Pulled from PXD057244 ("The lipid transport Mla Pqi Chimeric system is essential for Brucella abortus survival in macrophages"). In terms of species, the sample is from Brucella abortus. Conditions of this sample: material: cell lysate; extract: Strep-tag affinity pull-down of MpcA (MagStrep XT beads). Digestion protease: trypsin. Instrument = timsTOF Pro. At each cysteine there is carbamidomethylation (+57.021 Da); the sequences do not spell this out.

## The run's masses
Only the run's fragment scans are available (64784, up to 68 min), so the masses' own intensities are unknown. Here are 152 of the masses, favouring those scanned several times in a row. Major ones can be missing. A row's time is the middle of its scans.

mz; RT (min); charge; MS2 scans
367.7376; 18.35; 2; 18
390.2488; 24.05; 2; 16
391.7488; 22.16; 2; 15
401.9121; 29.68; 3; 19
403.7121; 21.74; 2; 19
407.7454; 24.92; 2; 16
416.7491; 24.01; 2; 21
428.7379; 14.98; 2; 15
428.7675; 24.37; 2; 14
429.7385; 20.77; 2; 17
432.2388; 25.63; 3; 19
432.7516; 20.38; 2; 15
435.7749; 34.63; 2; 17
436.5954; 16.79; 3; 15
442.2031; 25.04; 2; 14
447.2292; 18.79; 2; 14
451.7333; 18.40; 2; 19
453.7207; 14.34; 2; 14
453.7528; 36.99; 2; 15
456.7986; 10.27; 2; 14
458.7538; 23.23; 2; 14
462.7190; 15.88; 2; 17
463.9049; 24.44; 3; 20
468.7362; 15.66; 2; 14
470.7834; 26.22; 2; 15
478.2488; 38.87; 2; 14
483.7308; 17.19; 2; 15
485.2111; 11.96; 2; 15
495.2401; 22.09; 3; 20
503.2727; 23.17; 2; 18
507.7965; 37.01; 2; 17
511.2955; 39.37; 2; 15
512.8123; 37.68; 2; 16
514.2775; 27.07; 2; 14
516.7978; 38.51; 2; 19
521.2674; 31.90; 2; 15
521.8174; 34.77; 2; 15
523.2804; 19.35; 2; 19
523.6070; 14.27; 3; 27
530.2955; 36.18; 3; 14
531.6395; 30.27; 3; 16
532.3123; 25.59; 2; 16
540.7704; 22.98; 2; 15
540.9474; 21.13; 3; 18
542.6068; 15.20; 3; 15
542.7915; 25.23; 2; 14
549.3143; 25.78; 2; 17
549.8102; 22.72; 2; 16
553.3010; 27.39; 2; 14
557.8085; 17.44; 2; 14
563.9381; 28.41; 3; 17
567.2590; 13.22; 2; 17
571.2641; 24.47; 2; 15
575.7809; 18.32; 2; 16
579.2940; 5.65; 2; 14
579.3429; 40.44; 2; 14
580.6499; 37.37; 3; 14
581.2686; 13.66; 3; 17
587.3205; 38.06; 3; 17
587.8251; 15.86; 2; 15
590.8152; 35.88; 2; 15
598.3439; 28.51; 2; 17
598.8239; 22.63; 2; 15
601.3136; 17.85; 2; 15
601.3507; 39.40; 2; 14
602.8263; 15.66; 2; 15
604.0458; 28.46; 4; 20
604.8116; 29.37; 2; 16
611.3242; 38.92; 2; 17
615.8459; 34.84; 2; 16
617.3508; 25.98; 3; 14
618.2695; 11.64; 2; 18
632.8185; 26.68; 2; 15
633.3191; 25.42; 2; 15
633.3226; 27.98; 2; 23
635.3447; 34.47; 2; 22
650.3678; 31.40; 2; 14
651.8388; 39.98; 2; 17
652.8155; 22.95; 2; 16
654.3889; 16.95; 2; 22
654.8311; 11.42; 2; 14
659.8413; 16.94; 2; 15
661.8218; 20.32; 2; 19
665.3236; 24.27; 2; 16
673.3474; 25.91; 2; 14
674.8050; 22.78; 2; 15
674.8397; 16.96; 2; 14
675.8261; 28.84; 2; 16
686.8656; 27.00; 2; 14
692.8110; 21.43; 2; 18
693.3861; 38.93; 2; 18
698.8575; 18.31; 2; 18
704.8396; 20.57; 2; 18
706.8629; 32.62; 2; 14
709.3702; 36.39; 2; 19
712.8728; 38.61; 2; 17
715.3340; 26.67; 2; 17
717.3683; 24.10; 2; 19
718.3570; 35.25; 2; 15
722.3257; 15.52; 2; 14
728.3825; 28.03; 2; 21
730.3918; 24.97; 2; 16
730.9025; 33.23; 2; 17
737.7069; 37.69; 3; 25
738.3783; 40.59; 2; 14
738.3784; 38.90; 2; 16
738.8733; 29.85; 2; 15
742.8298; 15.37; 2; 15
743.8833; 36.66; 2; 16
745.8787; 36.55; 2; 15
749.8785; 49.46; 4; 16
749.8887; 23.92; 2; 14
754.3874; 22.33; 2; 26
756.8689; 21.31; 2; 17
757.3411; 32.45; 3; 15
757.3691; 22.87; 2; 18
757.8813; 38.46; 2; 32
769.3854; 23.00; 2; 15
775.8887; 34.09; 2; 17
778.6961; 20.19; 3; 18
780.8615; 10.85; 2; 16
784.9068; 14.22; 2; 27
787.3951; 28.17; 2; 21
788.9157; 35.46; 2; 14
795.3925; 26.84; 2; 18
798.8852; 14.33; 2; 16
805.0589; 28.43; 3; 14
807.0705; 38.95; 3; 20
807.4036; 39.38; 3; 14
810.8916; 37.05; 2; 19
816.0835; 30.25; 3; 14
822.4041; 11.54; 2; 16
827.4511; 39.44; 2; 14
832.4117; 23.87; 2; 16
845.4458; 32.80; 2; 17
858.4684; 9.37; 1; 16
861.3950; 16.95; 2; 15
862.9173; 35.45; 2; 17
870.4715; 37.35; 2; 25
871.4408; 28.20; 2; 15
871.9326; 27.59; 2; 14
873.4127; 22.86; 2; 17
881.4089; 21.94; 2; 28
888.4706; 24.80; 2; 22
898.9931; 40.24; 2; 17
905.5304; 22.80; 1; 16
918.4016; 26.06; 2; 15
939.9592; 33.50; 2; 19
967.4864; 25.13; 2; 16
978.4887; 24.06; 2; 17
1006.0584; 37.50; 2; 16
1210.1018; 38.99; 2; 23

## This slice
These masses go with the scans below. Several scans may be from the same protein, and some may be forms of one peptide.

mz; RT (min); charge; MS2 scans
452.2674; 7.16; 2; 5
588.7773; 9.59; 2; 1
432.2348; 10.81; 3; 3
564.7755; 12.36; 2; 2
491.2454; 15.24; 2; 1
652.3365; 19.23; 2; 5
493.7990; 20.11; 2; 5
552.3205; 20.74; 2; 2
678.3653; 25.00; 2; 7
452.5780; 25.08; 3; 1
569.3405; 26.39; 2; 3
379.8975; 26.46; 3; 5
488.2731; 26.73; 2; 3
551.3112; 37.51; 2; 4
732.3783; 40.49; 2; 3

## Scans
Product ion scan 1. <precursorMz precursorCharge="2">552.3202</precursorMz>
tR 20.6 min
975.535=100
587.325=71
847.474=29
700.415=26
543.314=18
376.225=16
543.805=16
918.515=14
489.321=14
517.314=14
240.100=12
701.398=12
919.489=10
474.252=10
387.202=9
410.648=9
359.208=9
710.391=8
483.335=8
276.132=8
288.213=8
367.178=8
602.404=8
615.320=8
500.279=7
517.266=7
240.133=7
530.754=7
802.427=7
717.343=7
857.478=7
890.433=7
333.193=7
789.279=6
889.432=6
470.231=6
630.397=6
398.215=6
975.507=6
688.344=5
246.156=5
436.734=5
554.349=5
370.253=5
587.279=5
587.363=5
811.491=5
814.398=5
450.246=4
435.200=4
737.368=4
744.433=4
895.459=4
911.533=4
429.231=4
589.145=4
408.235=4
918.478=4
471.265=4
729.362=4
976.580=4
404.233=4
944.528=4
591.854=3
Fragment ions: 246.156 y2 | 587.325 y5 | 700.415 y6 | 847.474 y7 | 918.515 y8 | 975.535 y9 | 404.233 b4 | 517.314 b5 | 630.397 b6 | 744.433 b7 | 240.133 b3-NH3 | 387.202 b4-NH3 | 500.279 b5-NH3 | 489.321 a5 | 602.404 a6 | 543.314 parent-H2O(2+) | 543.805 parent-NH3(2+) | 276.132 int. GAF
Best candidate: KGAFLINNAR
Certainty: almost certain

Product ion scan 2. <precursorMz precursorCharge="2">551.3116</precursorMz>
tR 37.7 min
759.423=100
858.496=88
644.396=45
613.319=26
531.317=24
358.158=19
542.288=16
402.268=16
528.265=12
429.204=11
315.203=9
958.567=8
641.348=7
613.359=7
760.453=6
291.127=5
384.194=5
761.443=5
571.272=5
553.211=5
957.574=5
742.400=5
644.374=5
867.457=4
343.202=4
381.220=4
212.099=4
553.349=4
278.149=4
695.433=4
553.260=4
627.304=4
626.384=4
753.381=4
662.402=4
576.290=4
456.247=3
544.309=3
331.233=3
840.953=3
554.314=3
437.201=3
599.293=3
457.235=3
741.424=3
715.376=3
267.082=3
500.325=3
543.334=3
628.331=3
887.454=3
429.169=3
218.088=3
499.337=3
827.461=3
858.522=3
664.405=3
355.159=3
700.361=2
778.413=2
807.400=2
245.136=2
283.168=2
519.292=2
Fragment ions: 331.233 y3 | 402.268 y4 | 531.317 y5 | 644.396 y6 | 759.423 y7 | 858.496 y8 | 957.574 y9 | 343.202 b4 | 700.361 b7 | 626.384 y6-H2O | 741.424 y7-H2O | 742.400 y7-NH3 | 753.381 b8-H2O | 315.203 a4
Best candidate: GSVVDLEALAK
Certainty: almost certain

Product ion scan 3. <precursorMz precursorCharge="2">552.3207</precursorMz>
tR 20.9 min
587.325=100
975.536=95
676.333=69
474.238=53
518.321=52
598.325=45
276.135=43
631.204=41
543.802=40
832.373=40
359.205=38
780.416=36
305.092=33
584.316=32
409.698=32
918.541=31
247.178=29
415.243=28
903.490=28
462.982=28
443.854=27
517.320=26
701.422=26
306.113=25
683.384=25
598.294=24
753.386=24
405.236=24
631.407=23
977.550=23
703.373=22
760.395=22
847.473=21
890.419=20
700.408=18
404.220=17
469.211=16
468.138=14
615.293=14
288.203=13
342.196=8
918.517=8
Same precursor as scan 1 and at about the same time. Recurring here: scan 1's b5, y5, y6, y7, y8 and y9.
Fragment ions: 474.238 y4 | 587.325 y5 | 700.408 y6 | 847.473 y7 | 918.517 y8 | 975.536 y9 | 517.320 b5 | 683.384 y6-NH3 | 342.196 y6-NH3(2+) | 543.802 parent-NH3(2+) | 276.135 int. GAF
Best candidate: KGAFLINNAR
Certainty: almost certain

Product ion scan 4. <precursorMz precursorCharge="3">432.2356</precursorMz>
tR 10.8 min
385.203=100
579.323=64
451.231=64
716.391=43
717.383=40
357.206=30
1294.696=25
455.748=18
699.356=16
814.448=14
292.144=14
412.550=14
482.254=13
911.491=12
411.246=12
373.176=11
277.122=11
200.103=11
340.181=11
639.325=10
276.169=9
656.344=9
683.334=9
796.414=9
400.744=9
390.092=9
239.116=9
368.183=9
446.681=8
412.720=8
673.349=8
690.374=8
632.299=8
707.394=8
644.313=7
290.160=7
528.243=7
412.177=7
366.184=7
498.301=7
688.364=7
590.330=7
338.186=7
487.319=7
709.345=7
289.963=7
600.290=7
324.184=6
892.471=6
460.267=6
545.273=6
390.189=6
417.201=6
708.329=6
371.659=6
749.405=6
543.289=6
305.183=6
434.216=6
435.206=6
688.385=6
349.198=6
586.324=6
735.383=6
Fragment ions: 451.231 y3 | 579.323 y4 | 716.391 y5 | 455.748 y7(2+) | 385.203 b3 | 482.254 b4 | 290.160 b5(2+) | 699.356 y5-NH3 | 796.414 y6-NH3 | 892.471 y7-H2O | 357.206 a3 | 276.169 int. KF | 460.267 int. PPHK | 639.325 int. PHKFE | 688.364 int. PMPPHK
Best candidate: RPMPPHKFER
Certainty: almost certain

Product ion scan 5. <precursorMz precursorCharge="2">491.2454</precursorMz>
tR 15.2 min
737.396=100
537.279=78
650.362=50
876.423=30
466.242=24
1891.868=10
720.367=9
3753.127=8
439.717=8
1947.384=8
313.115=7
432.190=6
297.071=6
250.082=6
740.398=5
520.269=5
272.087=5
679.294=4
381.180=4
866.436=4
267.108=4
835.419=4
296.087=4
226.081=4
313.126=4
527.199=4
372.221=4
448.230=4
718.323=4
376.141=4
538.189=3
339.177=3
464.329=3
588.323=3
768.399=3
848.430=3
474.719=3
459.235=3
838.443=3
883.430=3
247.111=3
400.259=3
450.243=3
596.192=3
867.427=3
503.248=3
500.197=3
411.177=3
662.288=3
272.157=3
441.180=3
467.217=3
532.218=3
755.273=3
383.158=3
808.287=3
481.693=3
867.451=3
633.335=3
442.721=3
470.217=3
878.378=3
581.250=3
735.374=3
Fragment ions: 466.242 y3 | 537.279 y4 | 650.362 y5 | 737.396 y6 | 866.436 y7 | 448.230 y3-H2O | 633.335 y5-NH3 | 720.367 y6-NH3 | 848.430 y7-H2O | 226.081 b2-H2O | 313.115 b3-H2O
Best candidate: NESIAQYR as its M+1 isotope
Certainty: highly likely

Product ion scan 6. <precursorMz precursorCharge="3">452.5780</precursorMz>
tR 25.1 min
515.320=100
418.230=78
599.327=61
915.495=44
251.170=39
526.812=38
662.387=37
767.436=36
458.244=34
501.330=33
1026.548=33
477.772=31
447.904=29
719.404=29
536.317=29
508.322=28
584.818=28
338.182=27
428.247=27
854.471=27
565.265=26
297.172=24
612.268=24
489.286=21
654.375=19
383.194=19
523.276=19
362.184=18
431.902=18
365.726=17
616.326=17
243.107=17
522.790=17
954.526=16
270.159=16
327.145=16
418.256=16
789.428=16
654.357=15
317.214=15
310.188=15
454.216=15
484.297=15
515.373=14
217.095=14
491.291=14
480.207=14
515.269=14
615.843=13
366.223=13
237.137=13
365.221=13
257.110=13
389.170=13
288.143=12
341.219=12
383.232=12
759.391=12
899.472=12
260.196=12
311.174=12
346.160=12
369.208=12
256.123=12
Fragment ions: 418.230 y4 | 654.357 y6 | 767.436 y7 | 854.471 y8 | 526.812 y10(2+)
Best candidate: TSDVVSLHVPSSK
Certainty: highly likely
Another precursor seems to contribute: GGAGFPTGLK, 2+, precursor 452.75. Ions: 243.107 b4 | 260.196 y2 | 515.320 y5 | 662.387 y6 | 719.404 y7

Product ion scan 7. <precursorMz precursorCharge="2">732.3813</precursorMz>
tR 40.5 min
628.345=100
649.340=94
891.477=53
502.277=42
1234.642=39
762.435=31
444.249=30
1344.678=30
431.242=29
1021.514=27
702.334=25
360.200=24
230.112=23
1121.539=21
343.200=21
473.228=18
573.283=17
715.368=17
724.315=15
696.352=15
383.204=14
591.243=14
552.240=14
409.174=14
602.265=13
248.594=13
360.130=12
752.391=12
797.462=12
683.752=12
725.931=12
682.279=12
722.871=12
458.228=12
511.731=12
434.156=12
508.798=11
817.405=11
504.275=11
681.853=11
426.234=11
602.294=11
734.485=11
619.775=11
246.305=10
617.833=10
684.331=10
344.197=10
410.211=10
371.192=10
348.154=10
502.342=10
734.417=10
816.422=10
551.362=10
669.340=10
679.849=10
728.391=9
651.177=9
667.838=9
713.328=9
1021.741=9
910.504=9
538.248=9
Fragment ions: 360.200 y3 | 431.242 y4 | 502.277 y5 | 649.340 y6 | 762.435 y7 | 891.477 y8 | 1121.539 y10 | 1234.642 y11 | 617.833 y11(2+) | 681.853 y12(2+) | 230.112 b2 | 343.200 b3 | 444.249 b4 | 573.283 b5 | 702.334 b6 | 1344.678 y12-H2O | 426.234 b4-H2O | 684.331 b6-H2O | 473.228 int. LTEE
Best candidate: TQLTEEIFAAANR
Certainty: almost certain

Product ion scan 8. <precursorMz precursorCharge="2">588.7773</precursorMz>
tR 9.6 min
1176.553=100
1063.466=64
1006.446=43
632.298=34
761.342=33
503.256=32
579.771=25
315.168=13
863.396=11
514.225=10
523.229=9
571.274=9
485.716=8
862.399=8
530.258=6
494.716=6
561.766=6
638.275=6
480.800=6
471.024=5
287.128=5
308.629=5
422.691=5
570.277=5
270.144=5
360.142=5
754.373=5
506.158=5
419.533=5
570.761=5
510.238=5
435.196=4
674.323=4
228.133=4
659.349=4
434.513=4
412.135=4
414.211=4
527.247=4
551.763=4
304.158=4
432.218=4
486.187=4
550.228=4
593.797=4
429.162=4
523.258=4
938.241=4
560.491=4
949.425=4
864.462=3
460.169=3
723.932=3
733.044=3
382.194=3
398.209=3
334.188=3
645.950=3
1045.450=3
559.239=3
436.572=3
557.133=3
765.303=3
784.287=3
Fragment ions: 304.158 y2 | 432.218 y3 | 503.256 y4 | 632.298 y5 | 761.342 y6 | 862.399 y7 | 949.425 y8 | 1006.446 y9 | 1063.466 y10 | 228.133 b3 | 315.168 b4 | 414.211 y3-H2O | 422.691 y7-H2O(2+) | 494.716 y9-H2O(2+) | 1045.450 y10-H2O | 523.229 y10-H2O(2+) | 398.209 b5-H2O | 527.247 b6-H2O | 579.771 parent-H2O(2+) | 1176.553 parent | 360.142 int. TEE
Best candidate: IGGSTEEAQER
Certainty: almost certain

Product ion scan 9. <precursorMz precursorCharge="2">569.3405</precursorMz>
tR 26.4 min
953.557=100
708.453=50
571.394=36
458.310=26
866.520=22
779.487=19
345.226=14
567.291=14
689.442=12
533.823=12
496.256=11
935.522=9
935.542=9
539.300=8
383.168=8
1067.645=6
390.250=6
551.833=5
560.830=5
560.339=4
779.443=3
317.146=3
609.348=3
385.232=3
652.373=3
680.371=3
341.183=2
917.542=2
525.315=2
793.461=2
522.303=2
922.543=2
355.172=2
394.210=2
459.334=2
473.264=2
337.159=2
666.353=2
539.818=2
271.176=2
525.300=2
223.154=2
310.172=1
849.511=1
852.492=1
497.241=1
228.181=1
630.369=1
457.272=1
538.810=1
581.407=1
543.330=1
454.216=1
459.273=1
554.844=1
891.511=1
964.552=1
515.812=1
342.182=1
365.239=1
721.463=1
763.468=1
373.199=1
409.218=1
Fragment ions: 345.226 y3 | 458.310 y4 | 571.394 y5 | 708.453 y6 | 779.487 y7 | 390.250 y7(2+) | 866.520 y8 | 953.557 y9 | 533.823 y10(2+) | 567.291 b6 | 680.371 b7 | 793.461 b8 | 271.176 y2-NH3 | 935.542 y9-H2O | 525.315 y10-NH3(2+) | 341.183 b4-H2O | 560.339 parent-H2O(2+) | 560.830 parent-NH3(2+) | 383.168 int. SSAH | 409.218 int. SAHI
Best candidate: AISSAHIIGIR
Certainty: almost certain

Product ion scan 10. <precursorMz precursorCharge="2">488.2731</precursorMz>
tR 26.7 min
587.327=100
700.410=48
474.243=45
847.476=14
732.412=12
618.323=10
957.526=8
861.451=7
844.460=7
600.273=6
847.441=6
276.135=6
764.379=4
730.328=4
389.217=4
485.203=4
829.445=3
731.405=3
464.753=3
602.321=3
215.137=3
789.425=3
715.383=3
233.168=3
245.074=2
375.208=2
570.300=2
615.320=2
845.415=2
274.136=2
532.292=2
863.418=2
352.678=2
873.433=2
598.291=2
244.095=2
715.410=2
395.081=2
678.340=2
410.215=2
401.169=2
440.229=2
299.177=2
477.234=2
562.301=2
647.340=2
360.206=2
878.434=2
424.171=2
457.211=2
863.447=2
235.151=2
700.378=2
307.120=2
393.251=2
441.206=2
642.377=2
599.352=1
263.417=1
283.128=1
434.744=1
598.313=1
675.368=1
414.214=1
Relative to scan 1, this peptide measures about 128.09 Da lighter. The peaks in common include scan 1's y5, y6 and y7. Shifted by that mass: scan 1's b4 to 276.135 (b3 here), b5 to 389.217 (b4 here).
Fragment ions: 360.206 y3 | 474.243 y4 | 587.327 y5 | 700.410 y6 | 847.476 y7 | 276.135 b3 | 389.217 b4 | 457.211 y4-NH3 | 570.300 y5-NH3
Best candidate: GAFLINNAR
Certainty: almost certain

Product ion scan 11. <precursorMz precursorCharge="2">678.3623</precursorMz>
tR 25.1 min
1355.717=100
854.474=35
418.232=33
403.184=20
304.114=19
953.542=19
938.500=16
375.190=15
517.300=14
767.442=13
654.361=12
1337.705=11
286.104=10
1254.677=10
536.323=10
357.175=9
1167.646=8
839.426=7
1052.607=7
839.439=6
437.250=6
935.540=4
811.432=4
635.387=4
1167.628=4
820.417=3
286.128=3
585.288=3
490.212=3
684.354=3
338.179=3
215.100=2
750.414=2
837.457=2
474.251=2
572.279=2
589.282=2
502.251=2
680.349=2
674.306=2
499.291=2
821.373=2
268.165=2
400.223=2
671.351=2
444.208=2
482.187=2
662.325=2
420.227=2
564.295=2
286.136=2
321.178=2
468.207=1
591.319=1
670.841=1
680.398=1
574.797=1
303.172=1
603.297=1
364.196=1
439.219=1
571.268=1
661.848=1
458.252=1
Same neutral mass as scan 6, in a different charge state and at about the same time. Recurring here: scan 6's y4, y6, y7 and y8.
Fragment ions: 321.178 y3 | 418.232 y4 | 517.300 y5 | 654.361 y6 | 767.442 y7 | 854.474 y8 | 953.542 y9 | 1052.607 y10 | 1167.628 y11 | 1254.677 y12 | 304.114 b3 | 403.184 b4 | 502.251 b5 | 589.282 b6 | 839.426 b8 | 938.500 b9 | 400.223 y4-H2O | 499.291 y5-H2O | 750.414 y7-NH3 | 837.457 y8-NH3 | 935.540 y9-H2O | 286.104 b3-H2O | 571.268 b6-H2O | 684.354 b7-H2O | 375.190 a4 | 811.432 a8 | 1355.717 parent | 437.250 int. VSLH
Best candidate: TSDVVSLHVPSSK
Certainty: almost certain

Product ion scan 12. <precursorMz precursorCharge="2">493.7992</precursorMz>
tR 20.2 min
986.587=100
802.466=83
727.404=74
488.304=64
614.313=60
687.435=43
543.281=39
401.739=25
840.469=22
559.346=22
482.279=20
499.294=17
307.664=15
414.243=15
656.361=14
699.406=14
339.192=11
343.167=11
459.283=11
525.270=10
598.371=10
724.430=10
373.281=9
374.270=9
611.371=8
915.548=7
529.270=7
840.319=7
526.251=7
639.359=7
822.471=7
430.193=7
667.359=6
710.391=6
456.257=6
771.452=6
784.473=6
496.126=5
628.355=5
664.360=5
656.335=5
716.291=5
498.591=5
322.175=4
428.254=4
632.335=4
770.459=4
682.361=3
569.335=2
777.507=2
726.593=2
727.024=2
Fragment ions: 373.281 y3 | 488.304 y4 | 559.346 y5 | 687.435 y6 | 802.466 y7 | 401.739 y7(2+) | 915.548 y8 | 428.254 b4 | 499.294 b5 | 614.313 b6 | 307.664 b6(2+) | 727.404 b7 | 840.469 b8 | 822.471 b8-H2O | 699.406 a7 | 986.587 parent | 430.193 int. DKAD
Best candidate: ALDKADLIK
Certainty: almost certain

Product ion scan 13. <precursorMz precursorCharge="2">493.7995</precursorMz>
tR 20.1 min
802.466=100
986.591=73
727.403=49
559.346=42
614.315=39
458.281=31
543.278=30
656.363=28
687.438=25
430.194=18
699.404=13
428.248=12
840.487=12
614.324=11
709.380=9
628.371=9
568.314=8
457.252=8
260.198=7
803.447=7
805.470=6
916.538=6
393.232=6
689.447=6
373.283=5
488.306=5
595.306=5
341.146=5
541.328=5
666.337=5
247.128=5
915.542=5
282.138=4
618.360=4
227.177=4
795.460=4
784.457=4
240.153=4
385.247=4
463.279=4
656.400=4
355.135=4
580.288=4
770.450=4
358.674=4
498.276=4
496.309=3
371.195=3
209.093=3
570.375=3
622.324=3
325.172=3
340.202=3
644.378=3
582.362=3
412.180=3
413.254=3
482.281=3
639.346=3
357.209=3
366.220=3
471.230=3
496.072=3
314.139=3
Same precursor as scan 12 and at about the same time. The peaks in common include scan 12's b7, b8, y3, y4, y5, y6, y7 and y8.
Fragment ions: 260.198 y2 | 373.283 y3 | 488.306 y4 | 559.346 y5 | 687.438 y6 | 802.466 y7 | 915.542 y8 | 458.281 y8(2+) | 428.248 b4 | 614.315 b6 | 727.403 b7 | 840.487 b8 | 541.328 y5-H2O | 784.457 y7-H2O | 709.380 b7-H2O | 699.404 a7 | 986.591 parent | 227.177 int. LI | 430.194 int. DKAD
Best candidate: ALDKADLIK
Certainty: almost certain

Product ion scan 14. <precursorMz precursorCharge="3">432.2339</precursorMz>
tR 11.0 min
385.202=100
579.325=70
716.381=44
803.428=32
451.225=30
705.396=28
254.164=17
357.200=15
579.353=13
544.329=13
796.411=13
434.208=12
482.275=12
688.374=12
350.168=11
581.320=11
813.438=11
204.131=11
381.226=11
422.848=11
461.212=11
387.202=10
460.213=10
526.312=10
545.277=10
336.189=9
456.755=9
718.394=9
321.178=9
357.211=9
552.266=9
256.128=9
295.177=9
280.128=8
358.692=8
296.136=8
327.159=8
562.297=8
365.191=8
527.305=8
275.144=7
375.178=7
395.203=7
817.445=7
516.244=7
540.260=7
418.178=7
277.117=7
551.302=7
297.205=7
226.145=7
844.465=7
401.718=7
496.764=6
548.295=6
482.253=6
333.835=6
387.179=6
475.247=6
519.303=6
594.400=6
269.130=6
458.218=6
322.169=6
The same precursor as scan 4 and at about the same time. Shared peaks include scan 4's b3, b4, y3, y4 and y5.
Fragment ions: 451.225 y3 | 579.325 y4 | 716.381 y5 | 813.438 y6 | 254.164 b2 | 385.202 b3 | 482.253 b4 | 358.692 b6(2+) | 844.465 b7 | 434.208 y3-NH3 | 562.297 y4-NH3 | 796.411 y6-NH3 | 350.168 b6-NH3(2+) | 552.266 b9-NH3(2+) | 357.211 a3 | 277.117 int. FE
Best candidate: RPMPPHKFER
Certainty: almost certain

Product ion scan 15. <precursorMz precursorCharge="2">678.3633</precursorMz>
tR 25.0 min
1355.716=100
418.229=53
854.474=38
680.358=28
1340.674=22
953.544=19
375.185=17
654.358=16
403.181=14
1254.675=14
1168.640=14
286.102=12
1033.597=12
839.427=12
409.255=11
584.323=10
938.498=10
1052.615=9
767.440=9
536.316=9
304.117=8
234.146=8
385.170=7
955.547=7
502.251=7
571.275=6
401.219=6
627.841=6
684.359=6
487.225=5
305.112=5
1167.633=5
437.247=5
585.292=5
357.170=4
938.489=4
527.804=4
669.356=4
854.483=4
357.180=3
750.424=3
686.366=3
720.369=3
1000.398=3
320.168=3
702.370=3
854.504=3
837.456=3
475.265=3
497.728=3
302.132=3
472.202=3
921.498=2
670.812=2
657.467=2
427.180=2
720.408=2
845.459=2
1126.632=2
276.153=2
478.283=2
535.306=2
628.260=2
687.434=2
The same neutral mass as scan 6, in a different charge state and at about the same time. Recurring here: that scan's y4, y6, y7 and y8.
Fragment ions: 234.146 y2 | 418.229 y4 | 654.358 y6 | 767.440 y7 | 854.474 y8 | 953.544 y9 | 1052.615 y10 | 1167.633 y11 | 584.323 y11(2+) | 1254.675 y12 | 627.841 y12(2+) | 304.117 b3 | 403.181 b4 | 502.251 b5 | 702.370 b7 | 839.427 b8 | 938.498 b9 | 750.424 y7-NH3 | 837.456 y8-NH3 | 286.102 b3-H2O | 385.170 b4-H2O | 571.275 b6-H2O | 684.359 b7-H2O | 375.185 a4 | 669.356 parent-H2O(2+) | 1355.716 parent
Best candidate: TSDVVSLHVPSSK
Certainty: almost certain

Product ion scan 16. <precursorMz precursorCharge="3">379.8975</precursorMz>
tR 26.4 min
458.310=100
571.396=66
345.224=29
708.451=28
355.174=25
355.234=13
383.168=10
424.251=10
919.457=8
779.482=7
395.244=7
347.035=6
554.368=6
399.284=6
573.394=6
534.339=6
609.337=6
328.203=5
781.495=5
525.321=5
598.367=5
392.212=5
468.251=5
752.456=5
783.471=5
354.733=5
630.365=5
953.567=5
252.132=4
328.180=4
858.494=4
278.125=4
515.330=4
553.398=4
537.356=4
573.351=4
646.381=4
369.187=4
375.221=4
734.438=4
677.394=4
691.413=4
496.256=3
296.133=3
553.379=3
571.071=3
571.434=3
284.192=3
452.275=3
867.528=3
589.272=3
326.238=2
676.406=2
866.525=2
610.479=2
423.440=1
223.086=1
Same neutral mass as scan 9, in a different charge state and at about the same time. Recurring here: scan 9's y3, y4, y5, y6, y7, y8 and y9.
Fragment ions: 345.224 y3 | 458.310 y4 | 571.396 y5 | 708.451 y6 | 354.733 y6(2+) | 779.482 y7 | 866.525 y8 | 953.567 y9 | 328.203 y3-NH3 | 554.368 y5-NH3 | 691.413 y6-NH3 | 383.168 int. SSAH
Best candidate: AISSAHIIGIR
Certainty: almost certain

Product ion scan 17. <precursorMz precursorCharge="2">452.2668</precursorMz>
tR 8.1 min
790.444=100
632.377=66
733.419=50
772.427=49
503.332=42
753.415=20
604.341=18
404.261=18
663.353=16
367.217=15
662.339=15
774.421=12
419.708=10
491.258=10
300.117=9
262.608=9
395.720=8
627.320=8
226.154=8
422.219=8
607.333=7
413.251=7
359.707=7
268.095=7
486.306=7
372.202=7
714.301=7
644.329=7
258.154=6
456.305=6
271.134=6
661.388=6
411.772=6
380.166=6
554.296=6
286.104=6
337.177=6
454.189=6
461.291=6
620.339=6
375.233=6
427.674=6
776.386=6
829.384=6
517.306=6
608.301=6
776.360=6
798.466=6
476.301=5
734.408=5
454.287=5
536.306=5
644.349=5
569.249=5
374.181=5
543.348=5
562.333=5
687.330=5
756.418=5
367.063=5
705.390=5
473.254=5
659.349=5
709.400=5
Fragment ions: 404.261 y3 | 503.332 y4 | 632.377 y5 | 733.419 y6 | 367.217 y6(2+) | 790.444 y7 | 395.720 y7(2+) | 486.306 y4-NH3 | 772.427 y7-H2O | 258.154 int. TR
Best candidate: IGTEVTRK
Certainty: almost certain

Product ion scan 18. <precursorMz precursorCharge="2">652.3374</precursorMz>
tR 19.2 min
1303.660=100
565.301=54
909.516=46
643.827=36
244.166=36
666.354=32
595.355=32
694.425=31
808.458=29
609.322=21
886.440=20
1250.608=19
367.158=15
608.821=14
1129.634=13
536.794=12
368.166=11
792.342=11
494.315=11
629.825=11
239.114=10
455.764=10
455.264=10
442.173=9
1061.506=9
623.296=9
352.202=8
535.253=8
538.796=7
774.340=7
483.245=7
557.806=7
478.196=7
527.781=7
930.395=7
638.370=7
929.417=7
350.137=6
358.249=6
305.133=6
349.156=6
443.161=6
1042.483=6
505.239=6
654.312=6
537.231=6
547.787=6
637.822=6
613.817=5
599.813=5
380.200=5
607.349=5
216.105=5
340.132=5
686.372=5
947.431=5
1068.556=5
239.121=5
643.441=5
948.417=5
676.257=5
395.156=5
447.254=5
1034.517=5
Fragment ions: 244.166 y2 | 494.315 y4 | 595.355 y5 | 694.425 y6 | 808.458 y7 | 909.516 y8 | 455.264 y8(2+) | 536.794 y9(2+) | 565.301 y10(2+) | 608.821 y11(2+) | 395.156 b4 | 947.431 b9 | 527.781 y9-H2O(2+) | 599.813 y11-H2O(2+) | 478.196 b5-H2O | 792.342 b8-H2O | 929.417 b9-H2O | 930.395 b9-NH3 | 1042.483 b10-H2O | 643.827 parent-NH3(2+) | 1303.660 parent | 239.114 int. TH | 455.764 y8(2+) M+1 | 609.322 y11(2+) M+1
Best candidate: SSGYTNVTHLPK
Certainty: almost certain

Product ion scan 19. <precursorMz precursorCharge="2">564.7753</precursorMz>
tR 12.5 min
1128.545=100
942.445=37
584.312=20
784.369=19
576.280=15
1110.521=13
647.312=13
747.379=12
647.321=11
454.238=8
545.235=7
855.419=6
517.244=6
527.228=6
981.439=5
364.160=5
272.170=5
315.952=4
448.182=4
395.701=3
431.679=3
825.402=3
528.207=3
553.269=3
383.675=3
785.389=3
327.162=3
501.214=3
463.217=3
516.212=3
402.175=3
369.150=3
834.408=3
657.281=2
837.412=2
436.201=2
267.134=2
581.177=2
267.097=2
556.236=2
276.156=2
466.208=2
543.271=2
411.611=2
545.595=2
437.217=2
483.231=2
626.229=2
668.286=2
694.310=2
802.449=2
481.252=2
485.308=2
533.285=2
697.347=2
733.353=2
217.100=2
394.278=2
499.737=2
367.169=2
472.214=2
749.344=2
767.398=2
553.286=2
Fragment ions: 276.156 y2 | 576.280 y5 | 647.312 y6 | 784.369 y7 | 855.419 y8 | 942.445 y9 | 553.269 b6 | 837.412 y8-H2O | 463.217 y9-NH3(2+) | 327.162 b4-H2O | 1128.545 parent
Best candidate: SVSAHAGGWEK
Certainty: almost certain

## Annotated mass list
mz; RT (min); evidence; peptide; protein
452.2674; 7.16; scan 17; IGTEVTRK; serA-2
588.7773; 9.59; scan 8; IGGSTEEAQER; serA-2
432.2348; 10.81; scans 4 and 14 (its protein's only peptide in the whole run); RPMPPHKFER; Regulator RcnB of Ni and Co efflux (Q577U5) (rests on one peptide)
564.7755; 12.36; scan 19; SVSAHAGGWEK; serA-2
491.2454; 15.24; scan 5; NESIAQYR as its M+1 isotope; Uncharacterized protein (Q579Q2)
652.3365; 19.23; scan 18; SSGYTNVTHLPK; serA-2
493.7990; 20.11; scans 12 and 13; ALDKADLIK; serA-2
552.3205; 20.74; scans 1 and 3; KGAFLINNAR; serA-2
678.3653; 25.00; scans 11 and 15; TSDVVSLHVPSSK; serA-2
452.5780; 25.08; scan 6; TSDVVSLHVPSSK; serA-2
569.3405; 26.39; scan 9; AISSAHIIGIR; serA-2
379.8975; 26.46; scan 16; AISSAHIIGIR; serA-2
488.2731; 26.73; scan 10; GAFLINNAR; serA-2
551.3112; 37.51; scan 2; GSVVDLEALAK; serA-2
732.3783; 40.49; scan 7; TQLTEEIFAAANR; serA-2

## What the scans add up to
- Scans 1, 2, 3, 6, 7, 8, 9, 10, 11, 12, 13, 15, 16, 17, 18 and 19: 11 peptides of D-3-phosphoglycerate dehydrogenase (serA-2, Q577L4). These scans cover residues 30-61, 64-76, 132-142, 204-216, 232-252 and 294-312 of its 412 residues.